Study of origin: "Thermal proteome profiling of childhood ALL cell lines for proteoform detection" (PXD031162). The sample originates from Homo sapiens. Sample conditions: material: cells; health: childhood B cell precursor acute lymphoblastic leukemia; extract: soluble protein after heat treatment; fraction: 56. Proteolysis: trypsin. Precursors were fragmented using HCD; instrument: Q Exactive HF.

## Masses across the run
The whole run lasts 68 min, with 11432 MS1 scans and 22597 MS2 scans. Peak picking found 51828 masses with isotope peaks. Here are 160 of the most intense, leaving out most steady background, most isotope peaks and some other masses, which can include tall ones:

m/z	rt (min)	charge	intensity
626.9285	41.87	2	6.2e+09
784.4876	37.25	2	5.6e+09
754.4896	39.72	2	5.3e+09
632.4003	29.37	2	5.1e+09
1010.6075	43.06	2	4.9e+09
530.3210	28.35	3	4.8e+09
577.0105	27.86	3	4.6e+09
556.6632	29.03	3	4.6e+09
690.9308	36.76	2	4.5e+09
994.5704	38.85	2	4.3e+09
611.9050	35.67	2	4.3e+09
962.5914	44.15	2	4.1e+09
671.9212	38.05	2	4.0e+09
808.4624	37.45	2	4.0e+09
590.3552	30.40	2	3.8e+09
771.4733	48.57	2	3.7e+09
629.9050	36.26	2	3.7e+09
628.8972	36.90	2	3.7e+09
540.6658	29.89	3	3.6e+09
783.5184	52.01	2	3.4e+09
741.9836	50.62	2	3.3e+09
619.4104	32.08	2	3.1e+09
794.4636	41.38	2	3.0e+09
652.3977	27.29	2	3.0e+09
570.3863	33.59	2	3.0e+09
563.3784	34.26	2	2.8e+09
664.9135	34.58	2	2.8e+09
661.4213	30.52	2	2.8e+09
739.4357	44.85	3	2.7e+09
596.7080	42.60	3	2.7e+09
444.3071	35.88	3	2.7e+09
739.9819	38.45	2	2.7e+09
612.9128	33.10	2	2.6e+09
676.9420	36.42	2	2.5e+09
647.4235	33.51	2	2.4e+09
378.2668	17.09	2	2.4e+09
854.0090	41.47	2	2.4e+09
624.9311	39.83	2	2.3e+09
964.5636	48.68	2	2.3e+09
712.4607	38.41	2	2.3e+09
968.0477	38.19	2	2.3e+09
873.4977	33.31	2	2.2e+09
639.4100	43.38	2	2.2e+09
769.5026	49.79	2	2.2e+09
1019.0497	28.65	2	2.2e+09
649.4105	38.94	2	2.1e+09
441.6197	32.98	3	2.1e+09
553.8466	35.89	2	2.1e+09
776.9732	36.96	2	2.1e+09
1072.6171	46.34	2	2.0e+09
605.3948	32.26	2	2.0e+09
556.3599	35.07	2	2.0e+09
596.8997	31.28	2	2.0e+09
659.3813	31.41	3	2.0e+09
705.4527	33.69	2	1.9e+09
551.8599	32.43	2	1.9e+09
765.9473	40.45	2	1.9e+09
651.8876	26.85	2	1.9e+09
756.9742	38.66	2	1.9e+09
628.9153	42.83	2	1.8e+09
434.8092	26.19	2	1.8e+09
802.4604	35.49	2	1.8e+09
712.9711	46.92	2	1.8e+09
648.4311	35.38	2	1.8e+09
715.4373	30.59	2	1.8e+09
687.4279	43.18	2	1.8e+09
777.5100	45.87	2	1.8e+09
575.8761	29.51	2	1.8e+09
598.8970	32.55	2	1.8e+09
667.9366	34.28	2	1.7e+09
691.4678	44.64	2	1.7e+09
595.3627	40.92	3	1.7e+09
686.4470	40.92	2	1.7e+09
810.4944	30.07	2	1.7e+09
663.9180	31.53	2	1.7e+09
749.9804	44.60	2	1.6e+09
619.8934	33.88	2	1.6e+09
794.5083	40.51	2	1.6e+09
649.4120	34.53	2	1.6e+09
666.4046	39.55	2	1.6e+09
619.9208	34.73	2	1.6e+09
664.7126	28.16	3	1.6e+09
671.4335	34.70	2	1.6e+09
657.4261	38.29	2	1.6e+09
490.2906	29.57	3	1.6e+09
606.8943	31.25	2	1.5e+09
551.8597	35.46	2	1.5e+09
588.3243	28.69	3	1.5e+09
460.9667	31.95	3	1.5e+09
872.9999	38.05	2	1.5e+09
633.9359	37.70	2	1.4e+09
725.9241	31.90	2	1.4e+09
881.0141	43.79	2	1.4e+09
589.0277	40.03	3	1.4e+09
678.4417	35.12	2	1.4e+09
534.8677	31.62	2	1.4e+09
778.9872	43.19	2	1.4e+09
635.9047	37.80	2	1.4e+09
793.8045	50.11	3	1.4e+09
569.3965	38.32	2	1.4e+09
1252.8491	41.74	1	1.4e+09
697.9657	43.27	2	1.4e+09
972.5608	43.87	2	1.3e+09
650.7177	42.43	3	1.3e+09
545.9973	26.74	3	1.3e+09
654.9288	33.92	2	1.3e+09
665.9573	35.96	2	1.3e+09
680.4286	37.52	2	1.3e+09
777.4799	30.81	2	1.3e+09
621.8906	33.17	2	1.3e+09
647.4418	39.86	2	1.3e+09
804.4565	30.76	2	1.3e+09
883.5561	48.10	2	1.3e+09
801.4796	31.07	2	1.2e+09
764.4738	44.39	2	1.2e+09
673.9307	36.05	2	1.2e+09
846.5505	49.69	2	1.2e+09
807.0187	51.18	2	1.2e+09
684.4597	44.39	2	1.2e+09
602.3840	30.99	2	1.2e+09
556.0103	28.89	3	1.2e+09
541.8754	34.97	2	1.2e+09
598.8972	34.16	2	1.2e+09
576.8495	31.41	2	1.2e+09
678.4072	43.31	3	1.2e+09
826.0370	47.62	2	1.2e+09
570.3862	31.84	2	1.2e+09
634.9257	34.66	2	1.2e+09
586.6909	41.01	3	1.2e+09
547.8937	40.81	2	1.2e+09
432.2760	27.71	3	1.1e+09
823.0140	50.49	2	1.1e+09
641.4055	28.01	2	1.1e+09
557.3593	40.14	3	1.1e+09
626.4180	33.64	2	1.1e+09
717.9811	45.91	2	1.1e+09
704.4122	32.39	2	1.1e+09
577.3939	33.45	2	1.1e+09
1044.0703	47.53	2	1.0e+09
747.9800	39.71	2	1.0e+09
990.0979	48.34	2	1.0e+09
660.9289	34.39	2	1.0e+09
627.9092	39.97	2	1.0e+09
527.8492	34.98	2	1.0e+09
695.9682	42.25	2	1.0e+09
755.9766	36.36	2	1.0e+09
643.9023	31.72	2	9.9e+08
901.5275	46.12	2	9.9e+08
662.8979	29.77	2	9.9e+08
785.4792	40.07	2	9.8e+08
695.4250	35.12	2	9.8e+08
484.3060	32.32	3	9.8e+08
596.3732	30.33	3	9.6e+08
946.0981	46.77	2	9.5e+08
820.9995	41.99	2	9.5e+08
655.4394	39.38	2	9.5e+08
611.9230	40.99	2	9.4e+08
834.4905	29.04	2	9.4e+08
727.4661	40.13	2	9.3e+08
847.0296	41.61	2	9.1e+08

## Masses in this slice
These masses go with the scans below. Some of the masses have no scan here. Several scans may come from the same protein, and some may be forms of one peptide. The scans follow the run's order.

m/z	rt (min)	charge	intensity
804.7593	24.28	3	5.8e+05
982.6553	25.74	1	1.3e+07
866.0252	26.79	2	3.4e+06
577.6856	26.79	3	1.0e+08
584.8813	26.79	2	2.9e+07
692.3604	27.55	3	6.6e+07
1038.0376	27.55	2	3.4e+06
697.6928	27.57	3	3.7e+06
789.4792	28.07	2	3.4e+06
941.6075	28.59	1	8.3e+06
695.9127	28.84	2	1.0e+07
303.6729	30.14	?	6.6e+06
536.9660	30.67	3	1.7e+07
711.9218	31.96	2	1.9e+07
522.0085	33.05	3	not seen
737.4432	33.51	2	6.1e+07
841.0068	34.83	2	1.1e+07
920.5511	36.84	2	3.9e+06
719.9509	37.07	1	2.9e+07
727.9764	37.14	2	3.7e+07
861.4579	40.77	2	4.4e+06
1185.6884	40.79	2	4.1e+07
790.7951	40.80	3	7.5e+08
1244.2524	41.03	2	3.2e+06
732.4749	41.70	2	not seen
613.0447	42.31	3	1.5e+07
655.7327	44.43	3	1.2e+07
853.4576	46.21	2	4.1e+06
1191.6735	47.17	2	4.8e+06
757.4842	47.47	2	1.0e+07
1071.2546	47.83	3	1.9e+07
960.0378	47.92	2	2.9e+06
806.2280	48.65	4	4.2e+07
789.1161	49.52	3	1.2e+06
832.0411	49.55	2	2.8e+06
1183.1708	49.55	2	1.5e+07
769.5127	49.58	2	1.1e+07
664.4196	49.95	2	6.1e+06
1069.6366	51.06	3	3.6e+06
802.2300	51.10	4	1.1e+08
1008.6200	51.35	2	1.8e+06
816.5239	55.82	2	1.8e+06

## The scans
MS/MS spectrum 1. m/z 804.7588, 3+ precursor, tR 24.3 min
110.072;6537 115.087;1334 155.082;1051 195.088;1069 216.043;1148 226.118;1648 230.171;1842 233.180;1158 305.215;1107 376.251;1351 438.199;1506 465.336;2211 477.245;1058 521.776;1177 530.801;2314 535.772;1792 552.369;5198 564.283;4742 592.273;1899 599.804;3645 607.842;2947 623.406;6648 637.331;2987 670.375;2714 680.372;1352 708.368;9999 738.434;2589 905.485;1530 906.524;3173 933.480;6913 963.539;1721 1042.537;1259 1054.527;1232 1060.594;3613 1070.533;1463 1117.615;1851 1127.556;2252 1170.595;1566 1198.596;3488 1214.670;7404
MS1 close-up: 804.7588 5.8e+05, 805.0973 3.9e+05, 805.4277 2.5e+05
Match: no peptide assigned

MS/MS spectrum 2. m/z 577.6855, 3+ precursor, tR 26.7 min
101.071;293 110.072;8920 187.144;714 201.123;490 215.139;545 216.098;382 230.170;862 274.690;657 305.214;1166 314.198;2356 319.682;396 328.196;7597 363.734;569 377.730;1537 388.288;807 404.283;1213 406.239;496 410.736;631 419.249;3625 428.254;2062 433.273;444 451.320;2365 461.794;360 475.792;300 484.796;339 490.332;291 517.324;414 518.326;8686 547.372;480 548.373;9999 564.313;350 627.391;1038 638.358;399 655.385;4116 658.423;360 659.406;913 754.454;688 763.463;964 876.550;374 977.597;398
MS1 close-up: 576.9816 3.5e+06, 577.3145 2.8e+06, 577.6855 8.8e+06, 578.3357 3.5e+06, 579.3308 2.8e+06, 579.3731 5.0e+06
Match: (+304.21)-VNHVTLSQPK(+304.21)
Confidence: 99%
Assignments: 451.320 (y1), 548.373 (y2), 274.690 (y2^2), 763.463 (y4), 876.550 (y5), 977.597 (y6), 404.283 (b1), 518.326 (b2), 655.385 (b3), 328.196 (b3^2), 754.454 (b4), 377.730 (b4^2), 428.254 (b5^2), 484.796 (b6^2), 658.423 (y3-18), 659.406 (y3-17), 638.358 (b3-17), 319.682 (b3-17^2), 419.249 (b5-18^2), 475.792 (b6-18^2), 490.332 (a2), 627.391 (a3), 187.144 (int(TL-28)), 201.123 (int(VT)), 215.139 (int(TL)), 216.098 (int(SQ)), 101.071 (Q immonium), 110.072 (H immonium), 305.214 (cleaved tag)

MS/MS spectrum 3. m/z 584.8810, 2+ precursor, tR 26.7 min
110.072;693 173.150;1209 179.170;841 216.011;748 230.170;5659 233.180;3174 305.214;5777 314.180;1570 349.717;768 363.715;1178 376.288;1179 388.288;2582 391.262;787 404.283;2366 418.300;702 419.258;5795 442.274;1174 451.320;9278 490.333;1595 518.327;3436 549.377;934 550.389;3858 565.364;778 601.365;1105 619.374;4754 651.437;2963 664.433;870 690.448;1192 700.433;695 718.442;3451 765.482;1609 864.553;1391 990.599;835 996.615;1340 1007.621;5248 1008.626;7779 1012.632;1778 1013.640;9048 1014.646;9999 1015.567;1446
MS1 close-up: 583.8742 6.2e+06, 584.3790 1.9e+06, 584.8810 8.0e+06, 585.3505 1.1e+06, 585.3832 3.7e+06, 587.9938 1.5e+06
Match: unidentified

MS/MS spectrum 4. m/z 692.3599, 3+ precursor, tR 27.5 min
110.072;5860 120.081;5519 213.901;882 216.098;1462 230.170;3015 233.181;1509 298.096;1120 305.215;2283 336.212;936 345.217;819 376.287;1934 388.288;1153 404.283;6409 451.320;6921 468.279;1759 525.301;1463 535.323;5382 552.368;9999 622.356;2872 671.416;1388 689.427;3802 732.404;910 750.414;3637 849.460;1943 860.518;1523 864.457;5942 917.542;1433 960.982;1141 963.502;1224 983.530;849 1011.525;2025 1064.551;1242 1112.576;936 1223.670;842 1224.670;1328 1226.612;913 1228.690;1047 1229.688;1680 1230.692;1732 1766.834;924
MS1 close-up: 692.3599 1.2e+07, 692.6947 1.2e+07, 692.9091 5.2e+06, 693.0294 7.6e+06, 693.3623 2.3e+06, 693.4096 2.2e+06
Match: (+304.21)-VMSQNFTNC(+57.02)HTK(+304.21)
Confidence: 99%
Assignments: 451.320 (y1), 552.368 (y2), 689.427 (y3), 345.217 (y3^2), 849.460 (y4), 963.502 (y5), 1064.551 (y6), 404.283 (b1), 535.323 (b2), 622.356 (b3), 750.414 (b4), 864.457 (b5), 1011.525 (b6), 1112.576 (b7), 1226.612 (b8), 671.416 (y3-18), 336.212 (y3-18^2), 732.404 (b4-18), 376.287 (a1), 983.530 (a6), 216.098 (int(SQ)), 298.096 (int(C(+57.02)H)), 110.072 (H immonium), 120.081 (F immonium), 305.215 (cleaved tag)

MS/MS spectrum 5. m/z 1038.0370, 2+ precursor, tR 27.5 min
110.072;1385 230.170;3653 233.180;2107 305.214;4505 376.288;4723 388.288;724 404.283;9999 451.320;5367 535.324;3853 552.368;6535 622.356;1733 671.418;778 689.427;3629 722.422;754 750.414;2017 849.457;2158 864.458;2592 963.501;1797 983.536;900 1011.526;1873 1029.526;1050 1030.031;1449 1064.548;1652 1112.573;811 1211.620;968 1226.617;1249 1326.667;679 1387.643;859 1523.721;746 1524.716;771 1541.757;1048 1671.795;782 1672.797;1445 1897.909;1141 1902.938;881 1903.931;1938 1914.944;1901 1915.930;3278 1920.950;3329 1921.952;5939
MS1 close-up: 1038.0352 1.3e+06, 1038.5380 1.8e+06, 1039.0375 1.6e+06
The same neutral mass as scan 4, at another charge and at about the same time. The peaks in common include scan 4's b7, b8, y1, y2, y3, y4, y5 and y6.
Match: (+304.21)-VMSQNFTNC(+57.02)HTK(+304.21)
Confidence: 99%
Assignments: 451.320 (y1), 552.368 (y2), 689.427 (y3), 849.457 (y4), 963.501 (y5), 1064.548 (y6), 1211.620 (y7), 1671.795 (y11), 404.283 (b1), 535.324 (b2), 622.356 (b3), 750.414 (b4), 864.458 (b5), 1011.526 (b6), 1112.573 (b7), 1226.617 (b8), 671.418 (y3-18), 376.288 (a1), 722.422 (a4), 983.536 (a6), 1029.526 (precursor-17^2), 110.072 (H immonium), 305.214 (cleaved tag), 1030.031 (precursor-17^2 iso1), 1672.797 (y11 iso1)

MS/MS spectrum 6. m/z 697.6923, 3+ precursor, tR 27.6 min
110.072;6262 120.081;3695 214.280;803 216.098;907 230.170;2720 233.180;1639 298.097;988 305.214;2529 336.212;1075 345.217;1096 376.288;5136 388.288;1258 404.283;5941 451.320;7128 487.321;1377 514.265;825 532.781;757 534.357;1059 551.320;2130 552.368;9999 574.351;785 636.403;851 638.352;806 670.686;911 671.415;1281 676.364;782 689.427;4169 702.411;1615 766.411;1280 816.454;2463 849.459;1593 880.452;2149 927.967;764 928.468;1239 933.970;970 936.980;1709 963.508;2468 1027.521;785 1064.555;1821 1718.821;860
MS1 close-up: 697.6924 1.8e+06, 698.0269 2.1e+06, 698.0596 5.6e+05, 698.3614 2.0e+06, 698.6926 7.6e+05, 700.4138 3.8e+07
Compared with scan 5, the neutral mass is about 16.00 Da heavier. Recurring here: scan 5's b1, y1, y2, y3, y4, y5 and y6. Moved by the same mass: that scan's b2 to 551.320, b3 to 638.352, b4 to 766.411, b5 to 880.452, b6 to 1027.521.
Match: (+304.21)-VM(+15.99)SQNFTNC(+57.02)HTK(+304.21)
Confidence: 99%
Assignments: 451.320 (y1), 552.368 (y2), 689.427 (y3), 345.217 (y3^2), 849.459 (y4), 963.508 (y5), 1064.555 (y6), 532.781 (y6^2), 404.283 (b1), 551.320 (b2), 638.352 (b3), 766.411 (b4), 880.452 (b5), 1027.521 (b6), 534.357 (y2-18), 671.415 (y3-18), 336.212 (y3-18^2), 487.321 (b2-64), 574.351 (b3-64), 702.411 (b4-64), 816.454 (b5-64), 376.288 (a1), 676.364 (precursor-64^3), 216.098 (int(SQ)), 298.097 (int(C(+57.02)H)), 110.072 (H immonium), 120.081 (F immonium), 305.214 (cleaved tag)

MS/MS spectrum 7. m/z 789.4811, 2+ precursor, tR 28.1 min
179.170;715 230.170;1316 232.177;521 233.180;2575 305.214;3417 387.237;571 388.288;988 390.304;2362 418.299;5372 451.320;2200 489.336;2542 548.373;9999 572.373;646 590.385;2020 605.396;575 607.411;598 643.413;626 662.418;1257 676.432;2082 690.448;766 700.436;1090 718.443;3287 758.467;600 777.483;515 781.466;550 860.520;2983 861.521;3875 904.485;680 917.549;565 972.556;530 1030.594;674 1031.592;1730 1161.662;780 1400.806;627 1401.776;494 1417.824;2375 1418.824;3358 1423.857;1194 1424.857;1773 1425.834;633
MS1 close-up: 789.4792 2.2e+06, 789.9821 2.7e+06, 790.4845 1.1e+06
Match: (+304.21)-IATQPTNPK(+304.21)
Confidence: 99%
Assignments: 451.320 (y1), 548.373 (y2), 662.418 (y3), 860.520 (y5), 418.299 (b1), 489.336 (b2), 590.385 (b3), 718.443 (b4), 1030.594 (b7), 572.373 (b3-18), 700.436 (b4-18), 390.304 (a1), 690.448 (a4), 305.214 (cleaved tag)

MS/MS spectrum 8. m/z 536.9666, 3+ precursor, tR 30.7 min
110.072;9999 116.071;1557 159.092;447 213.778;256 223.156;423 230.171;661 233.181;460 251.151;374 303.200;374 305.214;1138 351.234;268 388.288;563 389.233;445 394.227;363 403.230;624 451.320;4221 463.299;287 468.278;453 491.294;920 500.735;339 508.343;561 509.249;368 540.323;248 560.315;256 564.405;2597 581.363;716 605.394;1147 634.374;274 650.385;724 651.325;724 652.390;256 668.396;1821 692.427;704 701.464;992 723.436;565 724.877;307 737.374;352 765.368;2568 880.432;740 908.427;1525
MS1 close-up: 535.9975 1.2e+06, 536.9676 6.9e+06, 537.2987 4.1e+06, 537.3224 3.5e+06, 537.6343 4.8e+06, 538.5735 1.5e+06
Match: (+304.21)-WC(+57.02)NE(+14.02)HLK(+304.21)
Confidence: 90%
Assignments: 451.320 (y1), 564.405 (y2), 701.464 (y3), 351.234 (y3^2), 491.294 (b1), 651.325 (b2), 765.368 (b3), 908.427 (b4), 463.299 (a1), 737.374 (a3), 880.432 (a4), 223.156 (int(HL-28)), 251.151 (int(HL)), 110.072 (H immonium), 159.092 (W immonium), 305.214 (cleaved tag)

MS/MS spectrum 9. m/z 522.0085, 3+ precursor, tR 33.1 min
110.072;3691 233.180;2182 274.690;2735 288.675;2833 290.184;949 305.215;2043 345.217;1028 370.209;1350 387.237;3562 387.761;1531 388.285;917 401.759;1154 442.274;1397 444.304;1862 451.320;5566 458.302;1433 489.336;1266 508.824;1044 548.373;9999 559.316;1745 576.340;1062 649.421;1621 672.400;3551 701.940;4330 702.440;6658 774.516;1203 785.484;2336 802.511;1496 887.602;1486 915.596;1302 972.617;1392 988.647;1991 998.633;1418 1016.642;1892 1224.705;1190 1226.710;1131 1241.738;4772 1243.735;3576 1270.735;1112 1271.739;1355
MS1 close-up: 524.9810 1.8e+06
Match: (+304.21)-RDLILTPK(+304.21)
Confidence: 85%
Other candidates: (+304.21)-RDLLLTPK(+304.21), 15%
These differ only by I and L, which have the same mass.
Assignments (best match): 451.320 (y1), 548.373 (y2), 274.690 (y2^2), 649.421 (y3), 576.340 (b2), 288.675 (b2^2), 345.217 (b3^2), 802.511 (b4), 401.759 (b4^2), 915.596 (b5), 458.302 (b5^2), 1016.642 (b6), 508.824 (b6^2), 559.316 (b2-17), 672.400 (b3-17), 785.484 (b4-17), 998.633 (b6-18), 774.516 (a4), 887.602 (a5), 988.647 (a6), 305.215 (cleaved tag)

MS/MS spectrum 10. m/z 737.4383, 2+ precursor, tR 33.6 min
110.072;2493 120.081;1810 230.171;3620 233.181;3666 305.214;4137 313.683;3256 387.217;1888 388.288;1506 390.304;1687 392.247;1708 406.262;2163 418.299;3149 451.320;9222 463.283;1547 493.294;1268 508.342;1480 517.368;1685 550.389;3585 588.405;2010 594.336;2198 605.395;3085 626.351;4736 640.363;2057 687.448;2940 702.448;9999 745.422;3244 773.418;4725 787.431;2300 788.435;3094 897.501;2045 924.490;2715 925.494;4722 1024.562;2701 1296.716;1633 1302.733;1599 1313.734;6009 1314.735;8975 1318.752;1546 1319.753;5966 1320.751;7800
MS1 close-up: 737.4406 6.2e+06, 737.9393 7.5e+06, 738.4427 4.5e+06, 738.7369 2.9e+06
Match: (+304.21)-TSFFHVK(+304.21)
Confidence: 99%
Assignments: 451.320 (y1), 550.389 (y2), 687.448 (y3), 406.262 (b1), 493.294 (b2), 640.363 (b3), 787.431 (b4), 924.490 (b5), 110.072 (H immonium), 120.081 (F immonium), 305.214 (cleaved tag)

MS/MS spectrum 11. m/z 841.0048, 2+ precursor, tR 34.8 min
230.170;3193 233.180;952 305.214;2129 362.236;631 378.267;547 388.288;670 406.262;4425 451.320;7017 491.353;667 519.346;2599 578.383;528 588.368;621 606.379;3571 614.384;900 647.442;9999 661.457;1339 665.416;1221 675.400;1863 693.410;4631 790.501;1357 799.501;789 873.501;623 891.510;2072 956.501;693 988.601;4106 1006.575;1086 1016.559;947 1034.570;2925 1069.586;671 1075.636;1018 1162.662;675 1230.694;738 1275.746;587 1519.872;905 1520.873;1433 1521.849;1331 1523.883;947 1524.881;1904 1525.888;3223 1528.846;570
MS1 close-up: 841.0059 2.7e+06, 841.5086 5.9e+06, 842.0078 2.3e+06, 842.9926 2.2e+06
Match: (+304.21)-TLSSPTE(+14.02)PVK(+304.21)
Confidence: 90%
Assignments: 451.320 (y1), 647.442 (y3), 790.501 (y4), 988.601 (y6), 1075.636 (y7), 1162.662 (y8), 1275.746 (y9), 406.262 (b1), 519.346 (b2), 606.379 (b3), 693.410 (b4), 891.510 (b6), 1034.570 (b7), 1230.694 (b9), 588.368 (b3-18), 675.400 (b4-18), 873.501 (b6-18), 1016.559 (b7-18), 378.267 (a1), 491.353 (a2), 578.383 (a3), 665.416 (a4), 1006.575 (a7), 305.214 (cleaved tag)

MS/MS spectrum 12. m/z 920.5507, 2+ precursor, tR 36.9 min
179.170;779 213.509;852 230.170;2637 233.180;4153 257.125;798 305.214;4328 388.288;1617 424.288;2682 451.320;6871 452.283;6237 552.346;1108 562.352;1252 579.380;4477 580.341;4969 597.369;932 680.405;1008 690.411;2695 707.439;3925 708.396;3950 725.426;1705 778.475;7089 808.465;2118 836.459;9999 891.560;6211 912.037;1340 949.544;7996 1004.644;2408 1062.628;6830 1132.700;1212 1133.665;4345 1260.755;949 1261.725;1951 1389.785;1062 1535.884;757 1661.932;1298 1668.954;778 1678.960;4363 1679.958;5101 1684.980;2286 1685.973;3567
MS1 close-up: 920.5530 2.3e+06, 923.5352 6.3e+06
Match: (+304.21)-FQQQILAQQK(+304.21)
Confidence: 99%
Assignments: 451.320 (y1), 579.380 (y2), 707.439 (y3), 778.475 (y4), 891.560 (y5), 1004.644 (y6), 1132.700 (y7), 1260.755 (y8), 452.283 (b1), 580.341 (b2), 708.396 (b3), 836.459 (b4), 949.544 (b5), 1062.628 (b6), 1133.665 (b7), 1261.725 (b8), 1389.785 (b9), 562.352 (y2-17), 690.411 (y3-17), 424.288 (a1), 552.346 (a2), 680.405 (a3), 808.465 (a4), 912.037 (precursor-17^2), 257.125 (int(QQ)), 305.214 (cleaved tag)

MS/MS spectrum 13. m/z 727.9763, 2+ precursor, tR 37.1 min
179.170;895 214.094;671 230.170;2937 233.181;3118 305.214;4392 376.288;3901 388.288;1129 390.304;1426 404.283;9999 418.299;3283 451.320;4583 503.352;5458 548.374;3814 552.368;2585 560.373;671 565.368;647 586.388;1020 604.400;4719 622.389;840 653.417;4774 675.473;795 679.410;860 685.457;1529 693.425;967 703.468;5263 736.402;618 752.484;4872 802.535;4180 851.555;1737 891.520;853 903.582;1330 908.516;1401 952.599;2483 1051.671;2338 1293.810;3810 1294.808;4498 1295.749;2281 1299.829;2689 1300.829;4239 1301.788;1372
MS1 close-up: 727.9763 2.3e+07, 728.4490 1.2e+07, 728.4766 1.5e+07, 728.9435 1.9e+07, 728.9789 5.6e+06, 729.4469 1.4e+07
Match: (+304.21)-VVTVVTTK(+304.21)
Confidence: 99%
Assignments: 451.320 (y1), 552.368 (y2), 653.417 (y3), 752.484 (y4), 851.555 (y5), 952.599 (y6), 1051.671 (y7), 404.283 (b1), 503.352 (b2), 604.400 (b3), 703.468 (b4), 802.535 (b5), 903.582 (b6), 586.388 (b3-18), 685.457 (b4-18), 376.288 (a1), 675.473 (a4), 305.214 (cleaved tag)
Looks chimeric with: (+304.21)-LFGATNPK(+304.21), 2+, precursor 728.45. Ions: 548.374 (y2), 565.368 (b2), 622.389 (b3), 693.425 (b4), 891.520 (y6), 908.516 (b6)

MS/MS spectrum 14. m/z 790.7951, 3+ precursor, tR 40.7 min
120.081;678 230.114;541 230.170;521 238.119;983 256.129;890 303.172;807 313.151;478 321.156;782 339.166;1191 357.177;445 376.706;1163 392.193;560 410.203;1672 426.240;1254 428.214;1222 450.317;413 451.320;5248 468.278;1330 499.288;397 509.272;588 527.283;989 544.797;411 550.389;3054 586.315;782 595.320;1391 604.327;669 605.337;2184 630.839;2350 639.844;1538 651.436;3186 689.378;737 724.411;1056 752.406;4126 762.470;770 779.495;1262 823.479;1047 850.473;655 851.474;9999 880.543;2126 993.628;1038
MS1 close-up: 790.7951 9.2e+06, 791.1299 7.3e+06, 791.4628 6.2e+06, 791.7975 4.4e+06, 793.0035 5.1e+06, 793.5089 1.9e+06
Match: (+304.21)-YHFVPGTTAVLTQTVK(+304.21)
Confidence: 99%
Assignments: 451.320 (y1), 550.389 (y2), 651.436 (y3), 779.495 (y4), 880.543 (y5), 993.628 (y6), 468.278 (b1), 605.337 (b2), 303.172 (b2^2), 752.406 (b3), 376.706 (b3^2), 851.474 (b4), 426.240 (b4^2), 604.327 (b8^2), 639.844 (b9^2), 689.378 (b10^2), 762.470 (y4-17), 544.797 (b7-18^2), 595.320 (b8-18^2), 630.839 (b9-18^2), 724.411 (a3), 823.479 (a4), 230.114 (int(TQ)), 238.119 (int(PGT-18)), 256.129 (int(PGT)), 357.177 (int(PGTT)), 428.214 (int(PGTTA)), 527.283 (int(PGTTAV)), 120.081 (F immonium)

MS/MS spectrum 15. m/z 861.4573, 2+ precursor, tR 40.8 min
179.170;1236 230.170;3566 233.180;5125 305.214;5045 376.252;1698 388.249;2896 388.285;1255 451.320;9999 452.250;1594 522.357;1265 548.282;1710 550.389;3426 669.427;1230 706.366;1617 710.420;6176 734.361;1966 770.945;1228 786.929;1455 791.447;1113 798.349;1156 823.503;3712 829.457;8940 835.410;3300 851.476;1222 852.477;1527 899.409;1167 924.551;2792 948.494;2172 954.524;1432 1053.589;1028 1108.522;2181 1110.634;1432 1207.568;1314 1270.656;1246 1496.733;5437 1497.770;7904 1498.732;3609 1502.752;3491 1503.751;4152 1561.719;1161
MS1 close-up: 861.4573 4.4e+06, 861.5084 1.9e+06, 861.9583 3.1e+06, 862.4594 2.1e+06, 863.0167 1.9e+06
Match: (+304.21)-M(+15.99)C(+57.02)WTLC(+57.02)VK(+304.21)
Confidence: 99%
Assignments: 451.320 (y1), 550.389 (y2), 710.420 (y3), 823.503 (y4), 924.551 (y5), 1110.634 (y6), 1270.656 (y7), 452.250 (b1), 899.409 (b4), 548.282 (b2-64), 734.361 (b3-64), 835.410 (b4-64), 948.494 (b5-64), 1108.522 (b6-64), 829.457 (precursor-64^2), 305.214 (cleaved tag)

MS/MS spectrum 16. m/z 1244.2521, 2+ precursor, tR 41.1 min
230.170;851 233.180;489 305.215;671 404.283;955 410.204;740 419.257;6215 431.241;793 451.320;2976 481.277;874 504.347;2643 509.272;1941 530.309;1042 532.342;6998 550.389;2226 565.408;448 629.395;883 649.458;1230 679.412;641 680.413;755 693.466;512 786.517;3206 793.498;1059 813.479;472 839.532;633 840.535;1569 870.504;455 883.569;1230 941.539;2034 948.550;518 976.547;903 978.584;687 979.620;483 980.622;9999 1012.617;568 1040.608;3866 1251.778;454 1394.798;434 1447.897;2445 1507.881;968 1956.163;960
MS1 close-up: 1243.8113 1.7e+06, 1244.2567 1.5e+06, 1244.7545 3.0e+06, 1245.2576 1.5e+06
Match: (+304.21)-NLPPSGAVPVTGIPPHVVK(+304.21)
Confidence: 99%
Assignments: 451.320 (y1), 550.389 (y2), 649.458 (y3), 786.517 (y4), 883.569 (y5), 980.622 (y6), 1251.778 (y9), 1447.897 (y11), 1956.163 (y17), 978.584 (y17^2), 419.257 (b1), 532.342 (b2), 629.395 (b3), 813.479 (b5), 870.504 (b6), 941.539 (b7), 1040.608 (b8), 1394.798 (b12), 1507.881 (b13), 504.347 (a2), 1012.617 (a8), 410.204 (int(PPSGA)), 431.241 (int(PPHV)), 509.272 (int(PPSGAV)), 530.309 (int(PPHVV)), 305.215 (cleaved tag)

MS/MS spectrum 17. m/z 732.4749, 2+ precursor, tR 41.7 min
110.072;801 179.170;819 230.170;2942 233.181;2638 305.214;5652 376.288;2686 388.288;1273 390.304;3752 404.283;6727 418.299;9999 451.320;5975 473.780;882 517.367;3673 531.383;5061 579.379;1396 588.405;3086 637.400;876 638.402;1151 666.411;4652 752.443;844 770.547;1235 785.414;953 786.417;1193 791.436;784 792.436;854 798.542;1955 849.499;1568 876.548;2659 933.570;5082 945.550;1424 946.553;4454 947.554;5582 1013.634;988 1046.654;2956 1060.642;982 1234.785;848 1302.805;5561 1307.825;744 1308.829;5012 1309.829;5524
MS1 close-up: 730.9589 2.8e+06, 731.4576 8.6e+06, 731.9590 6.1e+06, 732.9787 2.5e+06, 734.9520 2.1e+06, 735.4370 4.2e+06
Match: (+304.21)-LLGPISQK(+304.21)
Confidence: 99%
Assignments: 451.320 (y1), 579.379 (y2), 666.411 (y3), 876.548 (y5), 933.570 (y6), 1046.654 (y7), 418.299 (b1), 531.383 (b2), 588.405 (b3), 798.542 (b5), 1013.634 (b7), 390.304 (a1), 770.547 (a5), 305.214 (cleaved tag)

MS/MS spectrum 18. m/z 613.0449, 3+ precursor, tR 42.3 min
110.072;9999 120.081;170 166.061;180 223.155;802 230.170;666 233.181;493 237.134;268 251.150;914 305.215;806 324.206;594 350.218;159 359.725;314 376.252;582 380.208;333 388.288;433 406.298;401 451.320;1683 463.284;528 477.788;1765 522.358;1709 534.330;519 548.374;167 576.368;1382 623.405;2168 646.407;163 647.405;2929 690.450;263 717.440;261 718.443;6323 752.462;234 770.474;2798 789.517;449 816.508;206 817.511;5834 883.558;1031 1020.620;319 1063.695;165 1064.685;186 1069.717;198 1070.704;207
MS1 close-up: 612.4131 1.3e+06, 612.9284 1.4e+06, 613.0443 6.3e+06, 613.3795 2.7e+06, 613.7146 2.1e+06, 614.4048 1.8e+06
Match: (+304.21)-ASLAAVHLFTAK(+304.21)
Confidence: 99%
Assignments: 451.320 (y1), 522.358 (y2), 623.405 (y3), 770.474 (y4), 883.558 (y5), 1020.620 (y6), 376.252 (b1), 463.284 (b2), 576.368 (b3), 647.405 (b4), 718.443 (b5), 817.511 (b6), 477.788 (b7^2), 534.330 (b8^2), 752.462 (y4-18), 548.374 (a3), 690.450 (a5), 789.517 (a6), 223.155 (int(HL-28)), 237.134 (int(VH)), 251.150 (int(HL)), 350.218 (int(VHL)), 110.072 (H immonium), 120.081 (F immonium), 305.215 (cleaved tag)

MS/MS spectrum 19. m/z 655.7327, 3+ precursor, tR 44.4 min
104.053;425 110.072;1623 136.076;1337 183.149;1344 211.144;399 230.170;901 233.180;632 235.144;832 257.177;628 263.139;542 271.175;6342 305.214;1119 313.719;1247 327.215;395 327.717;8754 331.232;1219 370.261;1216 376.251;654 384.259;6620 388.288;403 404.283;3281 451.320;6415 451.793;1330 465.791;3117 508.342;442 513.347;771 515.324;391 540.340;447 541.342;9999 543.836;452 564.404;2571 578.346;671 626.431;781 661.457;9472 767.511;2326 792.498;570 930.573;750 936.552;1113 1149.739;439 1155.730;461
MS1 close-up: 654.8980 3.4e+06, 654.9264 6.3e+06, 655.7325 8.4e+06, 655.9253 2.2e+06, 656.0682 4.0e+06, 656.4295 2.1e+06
Match: (+304.21)-VHILYVGSMPLK(+304.21)
Confidence: 99%
Assignments: 451.320 (y1), 564.404 (y2), 661.457 (y3), 331.232 (y3^2), 792.498 (y4), 936.552 (y6), 404.283 (b1), 541.342 (b2), 271.175 (b2^2), 327.717 (b3^2), 767.511 (b4), 384.259 (b4^2), 930.573 (b5), 465.791 (b5^2), 515.324 (b6^2), 543.836 (b7^2), 578.346 (b8-18^2), 513.347 (a2), 626.431 (a3), 183.149 (int(PL-28)), 211.144 (int(PL)), 235.144 (int(YV-28)), 263.139 (int(YV)), 104.053 (M immonium), 110.072 (H immonium), 136.076 (Y immonium), 305.214 (cleaved tag)

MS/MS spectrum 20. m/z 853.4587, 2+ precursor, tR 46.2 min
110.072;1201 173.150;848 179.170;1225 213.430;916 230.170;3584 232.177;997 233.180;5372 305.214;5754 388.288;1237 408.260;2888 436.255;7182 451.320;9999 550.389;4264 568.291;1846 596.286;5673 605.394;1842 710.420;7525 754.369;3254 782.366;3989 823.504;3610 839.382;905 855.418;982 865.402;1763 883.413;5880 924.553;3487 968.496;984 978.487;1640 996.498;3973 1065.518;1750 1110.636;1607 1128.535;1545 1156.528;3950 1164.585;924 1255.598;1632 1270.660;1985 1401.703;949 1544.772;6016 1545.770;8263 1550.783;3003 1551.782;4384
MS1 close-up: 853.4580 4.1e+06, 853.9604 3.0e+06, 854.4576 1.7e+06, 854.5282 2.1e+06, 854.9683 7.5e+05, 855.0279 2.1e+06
Relative to scan 15, this peptide measures about 16.00 Da lighter. Shared peaks include that scan's y1, y2, y3, y4, y5, y6 and y7. Moved by the same mass: scan 15's b1 to 436.255, b4 to 883.413.
Match: (+304.21)-MC(+57.02)WTLC(+57.02)VK(+304.21)
Confidence: 99%
Assignments: 451.320 (y1), 550.389 (y2), 710.420 (y3), 823.504 (y4), 924.553 (y5), 1110.636 (y6), 1270.660 (y7), 436.255 (b1), 596.286 (b2), 782.366 (b3), 883.413 (b4), 996.498 (b5), 1156.528 (b6), 1255.598 (b7), 865.402 (b4-18), 978.487 (b5-18), 408.260 (a1), 568.291 (a2), 754.369 (a3), 855.418 (a4), 968.496 (a5), 1128.535 (a6), 305.214 (cleaved tag)

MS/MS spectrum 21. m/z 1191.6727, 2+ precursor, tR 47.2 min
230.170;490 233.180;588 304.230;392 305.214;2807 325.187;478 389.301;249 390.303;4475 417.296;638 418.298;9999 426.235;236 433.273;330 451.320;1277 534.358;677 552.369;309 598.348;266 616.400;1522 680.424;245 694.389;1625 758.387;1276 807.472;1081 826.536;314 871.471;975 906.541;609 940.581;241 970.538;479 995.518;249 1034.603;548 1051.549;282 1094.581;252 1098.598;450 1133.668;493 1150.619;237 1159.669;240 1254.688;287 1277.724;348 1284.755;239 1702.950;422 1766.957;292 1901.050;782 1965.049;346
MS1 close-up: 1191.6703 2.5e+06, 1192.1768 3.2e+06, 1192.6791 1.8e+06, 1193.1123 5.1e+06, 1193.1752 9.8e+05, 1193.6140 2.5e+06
Match: (+304.21)-IPTPLNTSGVQVIC(+57.02)M(+15.99)K(+304.21)
Confidence: 99%
Assignments: 451.320 (y1), 758.387 (y3), 871.471 (y4), 970.538 (y5), 1098.598 (y6), 1254.688 (y8), 1766.957 (y13), 1965.049 (y15), 418.298 (b1), 616.400 (b3), 826.536 (b5), 940.581 (b6), 1284.755 (b10), 534.358 (y2-64), 694.389 (y3-64), 807.472 (y4-64), 906.541 (y5-64), 1034.603 (y6-64), 1133.668 (y7-64), 1277.724 (y9-64), 1702.950 (y13-64), 1901.050 (y15-64), 390.303 (a1), 1159.669 (precursor-64^2), 325.187 (int(PLN)), 426.235 (int(TPLN)), 305.214 (cleaved tag)

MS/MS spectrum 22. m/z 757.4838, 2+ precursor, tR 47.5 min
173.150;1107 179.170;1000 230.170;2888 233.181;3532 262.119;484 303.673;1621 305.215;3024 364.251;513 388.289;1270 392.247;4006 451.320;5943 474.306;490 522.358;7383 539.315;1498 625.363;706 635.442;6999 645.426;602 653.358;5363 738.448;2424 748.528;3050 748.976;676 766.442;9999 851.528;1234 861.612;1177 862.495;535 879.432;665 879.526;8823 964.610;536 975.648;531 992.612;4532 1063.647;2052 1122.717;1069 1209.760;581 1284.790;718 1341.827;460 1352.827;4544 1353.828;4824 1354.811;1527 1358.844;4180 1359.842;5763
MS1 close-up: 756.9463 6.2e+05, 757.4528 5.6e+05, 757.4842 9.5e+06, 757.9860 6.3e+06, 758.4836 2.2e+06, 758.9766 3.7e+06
Match: (+304.21)-SFNLIIAK(+304.21)
Confidence: 99%
Assignments: 451.320 (y1), 522.358 (y2), 635.442 (y3), 748.528 (y4), 861.612 (y5), 975.648 (y6), 1122.717 (y7), 392.247 (b1), 539.315 (b2), 653.358 (b3), 766.442 (b4), 879.526 (b5), 992.612 (b6), 1063.647 (b7), 862.495 (b5-17), 364.251 (a1), 625.363 (a3), 738.448 (a4), 851.528 (a5), 964.610 (a6), 748.976 (precursor-17^2), 262.119 (int(FN)), 305.215 (cleaved tag)

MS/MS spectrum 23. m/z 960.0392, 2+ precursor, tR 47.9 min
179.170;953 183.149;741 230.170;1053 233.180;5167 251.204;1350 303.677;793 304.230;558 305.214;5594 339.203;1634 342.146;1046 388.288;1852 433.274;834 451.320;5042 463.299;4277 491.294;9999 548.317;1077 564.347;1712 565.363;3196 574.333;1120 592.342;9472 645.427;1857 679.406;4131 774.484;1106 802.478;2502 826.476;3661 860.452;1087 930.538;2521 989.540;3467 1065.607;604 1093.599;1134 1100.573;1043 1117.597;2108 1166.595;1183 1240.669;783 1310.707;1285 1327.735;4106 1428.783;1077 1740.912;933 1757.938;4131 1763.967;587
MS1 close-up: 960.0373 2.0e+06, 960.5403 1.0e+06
Match: (+304.21)-WTPIQYFNNK(+304.21)
Confidence: 99%
Assignments: 451.320 (y1), 565.363 (y2), 679.406 (y3), 826.476 (y4), 989.540 (y5), 1117.597 (y6), 1327.735 (y8), 1428.783 (y9), 491.294 (b1), 592.342 (b2), 802.478 (b4), 930.538 (b5), 1093.599 (b6), 1240.669 (b7), 1100.573 (y6-17), 1310.707 (y8-17), 574.333 (b2-18), 463.299 (a1), 564.347 (a2), 774.484 (a4), 1065.607 (a6), 339.203 (int(PIQ)), 305.214 (cleaved tag)

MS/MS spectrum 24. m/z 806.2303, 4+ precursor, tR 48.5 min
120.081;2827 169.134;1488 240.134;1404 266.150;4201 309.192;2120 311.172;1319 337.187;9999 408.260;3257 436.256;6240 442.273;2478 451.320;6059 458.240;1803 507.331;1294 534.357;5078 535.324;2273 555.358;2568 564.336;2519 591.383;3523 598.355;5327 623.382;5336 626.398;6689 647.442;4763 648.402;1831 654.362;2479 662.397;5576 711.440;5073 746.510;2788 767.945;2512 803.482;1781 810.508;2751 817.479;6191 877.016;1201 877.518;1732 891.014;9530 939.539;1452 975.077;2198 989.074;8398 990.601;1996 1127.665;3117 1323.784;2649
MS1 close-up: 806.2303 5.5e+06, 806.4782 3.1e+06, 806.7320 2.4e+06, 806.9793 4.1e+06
Match: (+304.21)-HLAPPGLHPVPGGVFPVPPAAVVLM(+15.99)K(+304.21)
Confidence: 99%
Assignments: 451.320 (y1), 598.355 (y2), 711.440 (y3), 810.508 (y4), 623.382 (y9^2), 442.273 (b1), 555.358 (b2), 626.398 (b3), 877.518 (b6), 990.601 (b7), 1127.665 (b8), 564.336 (b8^2), 1323.784 (b10), 662.397 (b10^2), 767.945 (b13^2), 817.479 (b14^2), 891.014 (b15^2), 939.539 (b16^2), 989.074 (b17^2), 534.357 (y2-64), 647.442 (y3-64), 746.510 (y4-64), 591.383 (y9-64^2), 240.134 (int(PAA)), 266.150 (int(APP)), 311.172 (int(VPGG)), 337.187 (int(PPAA)), 436.256 (int(PPAAV)), 458.240 (int(PGGVF)), 535.324 (int(PPAAVV)), 120.081 (F immonium)

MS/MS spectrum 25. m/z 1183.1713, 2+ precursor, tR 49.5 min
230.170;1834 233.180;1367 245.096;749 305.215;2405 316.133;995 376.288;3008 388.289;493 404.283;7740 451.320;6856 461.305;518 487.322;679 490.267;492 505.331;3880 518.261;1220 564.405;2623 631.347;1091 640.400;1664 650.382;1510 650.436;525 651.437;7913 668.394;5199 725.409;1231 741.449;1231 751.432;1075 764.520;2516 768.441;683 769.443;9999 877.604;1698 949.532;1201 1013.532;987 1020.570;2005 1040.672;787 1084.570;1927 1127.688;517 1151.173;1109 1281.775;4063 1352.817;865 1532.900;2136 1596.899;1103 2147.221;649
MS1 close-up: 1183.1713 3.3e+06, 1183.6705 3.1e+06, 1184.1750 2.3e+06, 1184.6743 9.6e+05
Match: (+304.21)-VTYTPM(+15.99)APGSYLISIK(+304.21)
Confidence: 99%
Assignments: 451.320 (y1), 564.405 (y2), 651.437 (y3), 764.520 (y4), 877.604 (y5), 1040.672 (y6), 1281.775 (y9), 1352.817 (y10), 1596.899 (y12), 404.283 (b1), 505.331 (b2), 668.394 (b3), 769.443 (b4), 1013.532 (b6), 1084.570 (b7), 1532.900 (y12-64), 487.322 (b2-18), 650.382 (b3-18), 751.432 (b4-18), 949.532 (b6-64), 1020.570 (b7-64), 376.288 (a1), 640.400 (a3), 741.449 (a4), 1151.173 (precursor-64^2), 245.096 (int(PM(+15.99))), 316.133 (int(PM(+15.99)A)), 518.261 (int(PGSYL)), 631.347 (int(PGSYLI)), 305.215 (cleaved tag)

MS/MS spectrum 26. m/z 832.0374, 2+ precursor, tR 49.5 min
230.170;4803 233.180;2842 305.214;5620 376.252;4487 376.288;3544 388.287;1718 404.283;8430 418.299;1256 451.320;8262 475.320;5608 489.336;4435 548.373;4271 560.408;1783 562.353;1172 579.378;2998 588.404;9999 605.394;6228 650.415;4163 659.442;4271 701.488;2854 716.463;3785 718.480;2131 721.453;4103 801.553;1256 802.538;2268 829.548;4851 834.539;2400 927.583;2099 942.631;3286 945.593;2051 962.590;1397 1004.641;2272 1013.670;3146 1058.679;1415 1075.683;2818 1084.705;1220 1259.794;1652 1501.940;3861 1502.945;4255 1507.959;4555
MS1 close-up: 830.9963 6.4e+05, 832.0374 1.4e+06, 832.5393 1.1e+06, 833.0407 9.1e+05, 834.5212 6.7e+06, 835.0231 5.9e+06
Match: (+304.21)-ALVLTE(+14.02)IGPK(+304.21)
Confidence: 90%
Assignments: 451.320 (y1), 548.373 (y2), 605.394 (y3), 718.480 (y4), 962.590 (y6), 376.252 (b1), 489.336 (b2), 588.404 (b3), 701.488 (b4), 802.538 (b5), 945.593 (b6), 1058.679 (b7), 927.583 (b6-18), 560.408 (a3), 305.214 (cleaved tag)

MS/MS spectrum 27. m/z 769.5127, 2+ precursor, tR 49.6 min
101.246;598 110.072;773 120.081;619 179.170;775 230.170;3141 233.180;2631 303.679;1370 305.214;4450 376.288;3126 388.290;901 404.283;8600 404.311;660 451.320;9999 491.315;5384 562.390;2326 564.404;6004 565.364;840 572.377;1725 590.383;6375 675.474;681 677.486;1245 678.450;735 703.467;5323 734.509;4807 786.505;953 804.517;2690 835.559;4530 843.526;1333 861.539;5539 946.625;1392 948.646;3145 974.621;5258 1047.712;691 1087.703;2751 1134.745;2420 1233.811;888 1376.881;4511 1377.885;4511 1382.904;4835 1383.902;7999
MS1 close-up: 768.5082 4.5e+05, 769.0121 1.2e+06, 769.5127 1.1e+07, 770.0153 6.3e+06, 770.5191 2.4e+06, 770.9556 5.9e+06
Match: (+304.21)-VSVLTGIIK(+304.21)
Confidence: 99%
Assignments: 451.320 (y1), 564.404 (y2), 677.486 (y3), 734.509 (y4), 835.559 (y5), 948.646 (y6), 1047.712 (y7), 1134.745 (y8), 404.283 (b1), 491.315 (b2), 590.383 (b3), 703.467 (b4), 804.517 (b5), 861.539 (b6), 974.621 (b7), 1087.703 (b8), 572.377 (b3-18), 786.505 (b5-18), 843.526 (b6-18), 376.288 (a1), 562.390 (a3), 675.474 (a4), 946.625 (a7), 305.214 (cleaved tag)

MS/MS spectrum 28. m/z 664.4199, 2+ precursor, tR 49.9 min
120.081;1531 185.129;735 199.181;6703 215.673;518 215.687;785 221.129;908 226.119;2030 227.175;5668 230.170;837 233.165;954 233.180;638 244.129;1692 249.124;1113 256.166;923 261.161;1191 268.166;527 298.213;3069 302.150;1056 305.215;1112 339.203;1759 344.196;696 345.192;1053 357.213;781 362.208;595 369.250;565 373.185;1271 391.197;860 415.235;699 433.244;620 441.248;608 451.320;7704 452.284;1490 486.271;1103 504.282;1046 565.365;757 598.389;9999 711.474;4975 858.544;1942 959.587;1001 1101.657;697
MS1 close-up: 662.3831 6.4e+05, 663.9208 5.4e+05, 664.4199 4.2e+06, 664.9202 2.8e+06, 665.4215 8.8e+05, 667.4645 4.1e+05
Match: IIAATFLFK(+304.21)
Confidence: 99%
Assignments: 451.320 (y1), 598.389 (y2), 711.474 (y3), 858.544 (y4), 959.587 (y5), 1101.657 (y7), 227.175 (b2), 298.213 (b3), 369.250 (b4), 452.284 (b5-18), 199.181 (a2), 185.129 (int(IA)), 221.129 (int(TF-28)), 226.119 (int(AAT-18)), 233.165 (int(FL-28)), 244.129 (int(AAT)), 249.124 (int(TF)), 256.166 (int(IAA)), 261.161 (int(FL)), 344.196 (int(TFL-18)), 357.213 (int(IAAT)), 362.208 (int(TFL)), 391.197 (int(AATF)), 433.244 (int(ATFL)), 120.081 (F immonium), 305.215 (cleaved tag)

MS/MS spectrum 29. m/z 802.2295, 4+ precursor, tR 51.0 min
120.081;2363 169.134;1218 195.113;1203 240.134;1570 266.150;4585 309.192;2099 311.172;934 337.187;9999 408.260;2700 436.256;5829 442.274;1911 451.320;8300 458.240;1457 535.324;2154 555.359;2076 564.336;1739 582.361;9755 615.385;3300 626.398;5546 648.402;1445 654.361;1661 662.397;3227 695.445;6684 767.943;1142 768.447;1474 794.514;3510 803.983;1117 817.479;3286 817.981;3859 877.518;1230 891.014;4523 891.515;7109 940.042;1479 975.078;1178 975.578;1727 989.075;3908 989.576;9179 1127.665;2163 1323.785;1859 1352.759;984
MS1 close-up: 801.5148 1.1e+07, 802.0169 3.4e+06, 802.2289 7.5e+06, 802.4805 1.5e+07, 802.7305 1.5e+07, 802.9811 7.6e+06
Relative to scan 24, this peptide measures about 16.00 Da lighter. Recurring here: scan 24's b8^2, b10, b10^2, b13^2, b14^2, b15^2, b17^2 and y1. Shifted by that mass, divided by the ion's charge: that scan's y2 to 582.361, y3 to 695.445, y4 to 794.514, y9^2 to 615.385.
Match: (+304.21)-HLAPPGLHPVPGGVFPVPPAAVVLMK(+304.21)
Confidence: 99%
Assignments: 451.320 (y1), 582.361 (y2), 695.445 (y3), 794.514 (y4), 615.385 (y9^2), 442.274 (b1), 555.359 (b2), 626.398 (b3), 877.518 (b6), 1127.665 (b8), 564.336 (b8^2), 1323.785 (b10), 662.397 (b10^2), 767.943 (b13^2), 817.479 (b14^2), 891.014 (b15^2), 989.075 (b17^2), 195.113 (int(PP)), 240.134 (int(PAA)), 266.150 (int(APP)), 311.172 (int(VPGG)), 337.187 (int(PPAA)), 436.256 (int(PPAAV)), 458.240 (int(PGGVF)), 535.324 (int(PPAAVV)), 120.081 (F immonium), 768.447 (b13^2 iso1), 817.981 (b14^2 iso1), 891.515 (b15^2 iso1), 989.576 (b17^2 iso1)

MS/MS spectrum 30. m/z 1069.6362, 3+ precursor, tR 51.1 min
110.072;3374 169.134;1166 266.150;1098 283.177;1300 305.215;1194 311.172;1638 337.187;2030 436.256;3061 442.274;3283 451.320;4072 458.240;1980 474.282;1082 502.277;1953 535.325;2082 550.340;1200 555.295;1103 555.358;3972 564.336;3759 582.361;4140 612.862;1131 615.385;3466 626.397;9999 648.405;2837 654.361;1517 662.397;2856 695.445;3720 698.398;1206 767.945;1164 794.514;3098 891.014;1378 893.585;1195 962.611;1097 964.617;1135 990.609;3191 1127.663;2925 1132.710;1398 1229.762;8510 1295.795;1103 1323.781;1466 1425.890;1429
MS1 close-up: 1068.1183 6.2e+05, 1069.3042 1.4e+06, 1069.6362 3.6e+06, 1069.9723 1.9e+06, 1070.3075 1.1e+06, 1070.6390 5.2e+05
Match: (+304.21)-HLAPPGLHPVPGGVFPVPPAAVVLMK(+304.21) as its M+1 isotope
Confidence: 99%
Assignments: 451.320 (y1), 582.361 (y2), 695.445 (y3), 794.514 (y4), 893.585 (y5), 964.617 (y6), 1132.710 (y8), 1229.762 (y9), 615.385 (y9^2), 1425.890 (y11), 442.274 (b1), 555.358 (b2), 626.397 (b3), 990.609 (b7), 1127.663 (b8), 564.336 (b8^2), 612.862 (b9^2), 1323.781 (b10), 662.397 (b10^2), 767.945 (b13^2), 891.014 (b15^2), 962.611 (a7), 1295.795 (a10), 266.150 (int(APP)), 311.172 (int(VPGG)), 337.187 (int(PPAA)), 436.256 (int(PPAAV)), 458.240 (int(PGGVF)), 502.277 (int(PPGLH)), 535.325 (int(PPAAVV)), 555.295 (int(PGGVFP)), 110.072 (H immonium), 305.215 (cleaved tag)

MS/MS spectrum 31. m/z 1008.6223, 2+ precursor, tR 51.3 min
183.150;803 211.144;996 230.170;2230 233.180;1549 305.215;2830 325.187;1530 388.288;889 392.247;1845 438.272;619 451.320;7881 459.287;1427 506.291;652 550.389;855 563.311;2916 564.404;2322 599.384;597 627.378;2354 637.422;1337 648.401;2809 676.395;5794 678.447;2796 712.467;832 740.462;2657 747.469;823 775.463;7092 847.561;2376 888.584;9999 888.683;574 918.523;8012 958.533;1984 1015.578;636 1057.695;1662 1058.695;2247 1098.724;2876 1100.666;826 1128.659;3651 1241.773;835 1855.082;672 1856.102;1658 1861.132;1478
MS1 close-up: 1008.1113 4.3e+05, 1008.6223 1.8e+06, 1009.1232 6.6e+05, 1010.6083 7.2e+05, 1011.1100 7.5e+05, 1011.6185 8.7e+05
Match: (+304.21)-SGGGIVE(+14.02)PIPLNIK(+304.21)
Confidence: 90%
Assignments: 451.320 (y1), 564.404 (y2), 678.447 (y3), 888.584 (y5), 1098.724 (y7), 1241.773 (y8), 392.247 (b1), 506.291 (b3), 563.311 (b4), 676.395 (b5), 775.463 (b6), 918.523 (b7), 1015.578 (b8), 1128.659 (b9), 747.469 (y11-17^2), 648.401 (a5), 1100.666 (a9), 183.150 (int(PI-28)), 211.144 (int(PI)), 325.187 (int(PLN)), 438.272 (int(IPLN)), 305.215 (cleaved tag)

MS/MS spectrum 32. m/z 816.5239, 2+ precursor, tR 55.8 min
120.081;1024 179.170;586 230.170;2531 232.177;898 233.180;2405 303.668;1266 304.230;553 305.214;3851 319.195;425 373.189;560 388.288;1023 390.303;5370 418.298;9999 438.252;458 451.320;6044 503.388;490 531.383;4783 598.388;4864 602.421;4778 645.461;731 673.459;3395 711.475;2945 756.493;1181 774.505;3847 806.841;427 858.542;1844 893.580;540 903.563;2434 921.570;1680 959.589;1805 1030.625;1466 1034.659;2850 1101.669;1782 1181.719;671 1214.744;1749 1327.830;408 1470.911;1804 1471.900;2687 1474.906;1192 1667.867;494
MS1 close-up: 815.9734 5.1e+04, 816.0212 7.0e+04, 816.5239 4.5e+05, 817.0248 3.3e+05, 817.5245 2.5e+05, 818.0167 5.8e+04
Compared with scan 28, this peptide measures about 304.21 Da heavier. Recurring here: that scan's y1, y2, y3, y4, y5 and y7. Shifted by that mass: that scan's b2 to 531.383, b3 to 602.421, b4 to 673.459.
Match: (+304.21)-IIAATFLFK(+304.21)
Confidence: 99%
Assignments: 451.320 (y1), 598.388 (y2), 711.475 (y3), 858.542 (y4), 959.589 (y5), 1030.625 (y6), 1101.669 (y7), 1214.744 (y8), 418.298 (b1), 531.383 (b2), 602.421 (b3), 673.459 (b4), 774.505 (b5), 921.570 (b6), 1034.659 (b7), 1181.719 (b8), 756.493 (b5-18), 903.563 (b6-18), 390.303 (a1), 503.388 (a2), 645.461 (a4), 893.580 (a6), 120.081 (F immonium), 305.214 (cleaved tag)

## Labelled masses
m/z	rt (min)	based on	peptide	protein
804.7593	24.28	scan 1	unlabelled	-
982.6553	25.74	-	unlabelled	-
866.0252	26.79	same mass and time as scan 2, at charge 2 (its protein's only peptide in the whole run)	(+304.21)-VNHVTLSQPK(+304.21)	B2M (rests on one peptide)
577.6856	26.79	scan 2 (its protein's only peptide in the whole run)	(+304.21)-VNHVTLSQPK(+304.21)	B2M (rests on one peptide)
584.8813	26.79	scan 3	unlabelled	-
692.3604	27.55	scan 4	(+304.21)-VMSQNFTNC(+57.02)HTK(+304.21)	G3BP1
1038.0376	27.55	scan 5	(+304.21)-VMSQNFTNC(+57.02)HTK(+304.21)	G3BP1
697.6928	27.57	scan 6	(+304.21)-VM(+15.99)SQNFTNC(+57.02)HTK(+304.21)	G3BP1
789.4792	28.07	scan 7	(+304.21)-IATQPTNPK(+304.21)	MAP3K2
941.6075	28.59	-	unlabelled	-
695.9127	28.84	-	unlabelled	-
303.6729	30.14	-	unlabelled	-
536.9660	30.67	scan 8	(+304.21)-WC(+57.02)NE(+14.02)HLK(+304.21)	FLNA (or a close relative)
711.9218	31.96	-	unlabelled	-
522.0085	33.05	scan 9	(+304.21)-RDLILTPK(+304.21)	MYO1F (or a close relative)
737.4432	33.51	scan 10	(+304.21)-TSFFHVK(+304.21)	AP2M1
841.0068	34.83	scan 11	(+304.21)-TLSSPTE(+14.02)PVK(+304.21)	PSMB10
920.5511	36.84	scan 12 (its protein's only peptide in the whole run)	(+304.21)-FQQQILAQQK(+304.21)	TAOK3 (rests on one peptide)
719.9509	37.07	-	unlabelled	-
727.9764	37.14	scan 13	(+304.21)-VVTVVTTK(+304.21)	DDX46
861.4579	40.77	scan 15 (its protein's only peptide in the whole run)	(+304.21)-M(+15.99)C(+57.02)WTLC(+57.02)VK(+304.21)	SWAP70 (rests on one peptide)
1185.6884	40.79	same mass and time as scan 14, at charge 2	(+304.21)-YHFVPGTTAVLTQTVK(+304.21)	PSMB10
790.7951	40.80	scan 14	(+304.21)-YHFVPGTTAVLTQTVK(+304.21)	PSMB10
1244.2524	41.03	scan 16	(+304.21)-NLPPSGAVPVTGIPPHVVK(+304.21)	G3BP1
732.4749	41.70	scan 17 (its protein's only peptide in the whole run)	(+304.21)-LLGPISQK(+304.21)	HDAC5 (rests on one peptide)
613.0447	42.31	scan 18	(+304.21)-ASLAAVHLFTAK(+304.21)	VPS51
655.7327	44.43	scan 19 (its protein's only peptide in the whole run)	(+304.21)-VHILYVGSMPLK(+304.21)	EXOSC1 (rests on one peptide)
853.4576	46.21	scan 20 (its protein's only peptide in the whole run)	(+304.21)-MC(+57.02)WTLC(+57.02)VK(+304.21)	SWAP70 (rests on one peptide)
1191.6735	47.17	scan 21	(+304.21)-IPTPLNTSGVQVIC(+57.02)M(+15.99)K(+304.21)	AP2M1
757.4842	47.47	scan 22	(+304.21)-SFNLIIAK(+304.21)	CPT2
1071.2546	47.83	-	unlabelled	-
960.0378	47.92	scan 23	(+304.21)-WTPIQYFNNK(+304.21)	MYO1F
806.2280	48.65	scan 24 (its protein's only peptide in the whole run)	(+304.21)-HLAPPGLHPVPGGVFPVPPAAVVLM(+15.99)K(+304.21)	CSTF3 (rests on one peptide)
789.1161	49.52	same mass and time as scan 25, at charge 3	(+304.21)-VTYTPM(+15.99)APGSYLISIK(+304.21)	FLNA
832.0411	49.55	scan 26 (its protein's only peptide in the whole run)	(+304.21)-ALVLTE(+14.02)IGPK(+304.21)	IMPA2 (rests on one peptide)
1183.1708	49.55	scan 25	(+304.21)-VTYTPM(+15.99)APGSYLISIK(+304.21)	FLNA
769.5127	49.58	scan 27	(+304.21)-VSVLTGIIK(+304.21)	VPS51
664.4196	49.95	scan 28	IIAATFLFK(+304.21)	IDI1
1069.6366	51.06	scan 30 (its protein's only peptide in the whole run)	(+304.21)-HLAPPGLHPVPGGVFPVPPAAVVLMK(+304.21) as its M+1 isotope	CSTF3 (rests on one peptide)
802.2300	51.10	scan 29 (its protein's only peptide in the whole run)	(+304.21)-HLAPPGLHPVPGGVFPVPPAAVVLMK(+304.21)	CSTF3 (rests on one peptide)
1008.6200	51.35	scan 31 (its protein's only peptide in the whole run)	(+304.21)-SGGGIVE(+14.02)PIPLNIK(+304.21)	GPATCH11 (rests on one peptide)
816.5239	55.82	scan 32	(+304.21)-IIAATFLFK(+304.21)	IDI1

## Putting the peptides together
- Scans 4, 5, 6 and 16: 2 peptides of Ras GTPase-activating protein-binding protein 1 (G3BP1, Q13283). These scans cover residues 65-76 and 258-276 of its 466 residues.
- Scans 8 and 25: 2 peptides of Filamin-A (FLNA, P21333). These scans cover residues 52-58 and 2485-2500 of its 2647 residues. 1 of the peptides could also come from a close relative.
- Scans 9 and 23: 2 peptides of Unconventional myosin-If (MYO1F, O00160). These scans cover residues 433-442 and 780-787 of its 1098 residues. 1 of the peptides could also come from a close relative.
- Scans 10 and 21: 2 peptides of AP-2 complex subunit mu (AP2M1, Q96CW1). These scans cover residues 53-59 and 324-339 of its 435 residues.
- Scans 11 and 14: 2 peptides of Proteasome subunit beta type-10 (PSMB10, P40306). These scans cover residues 227-236 and 241-256 of its 273 residues.
- Scans 18 and 27: 2 peptides of Vacuolar protein sorting-associated protein 51 homolog (VPS51, Q9UID3). These scans cover residues 459-470 and 697-705 of its 782 residues.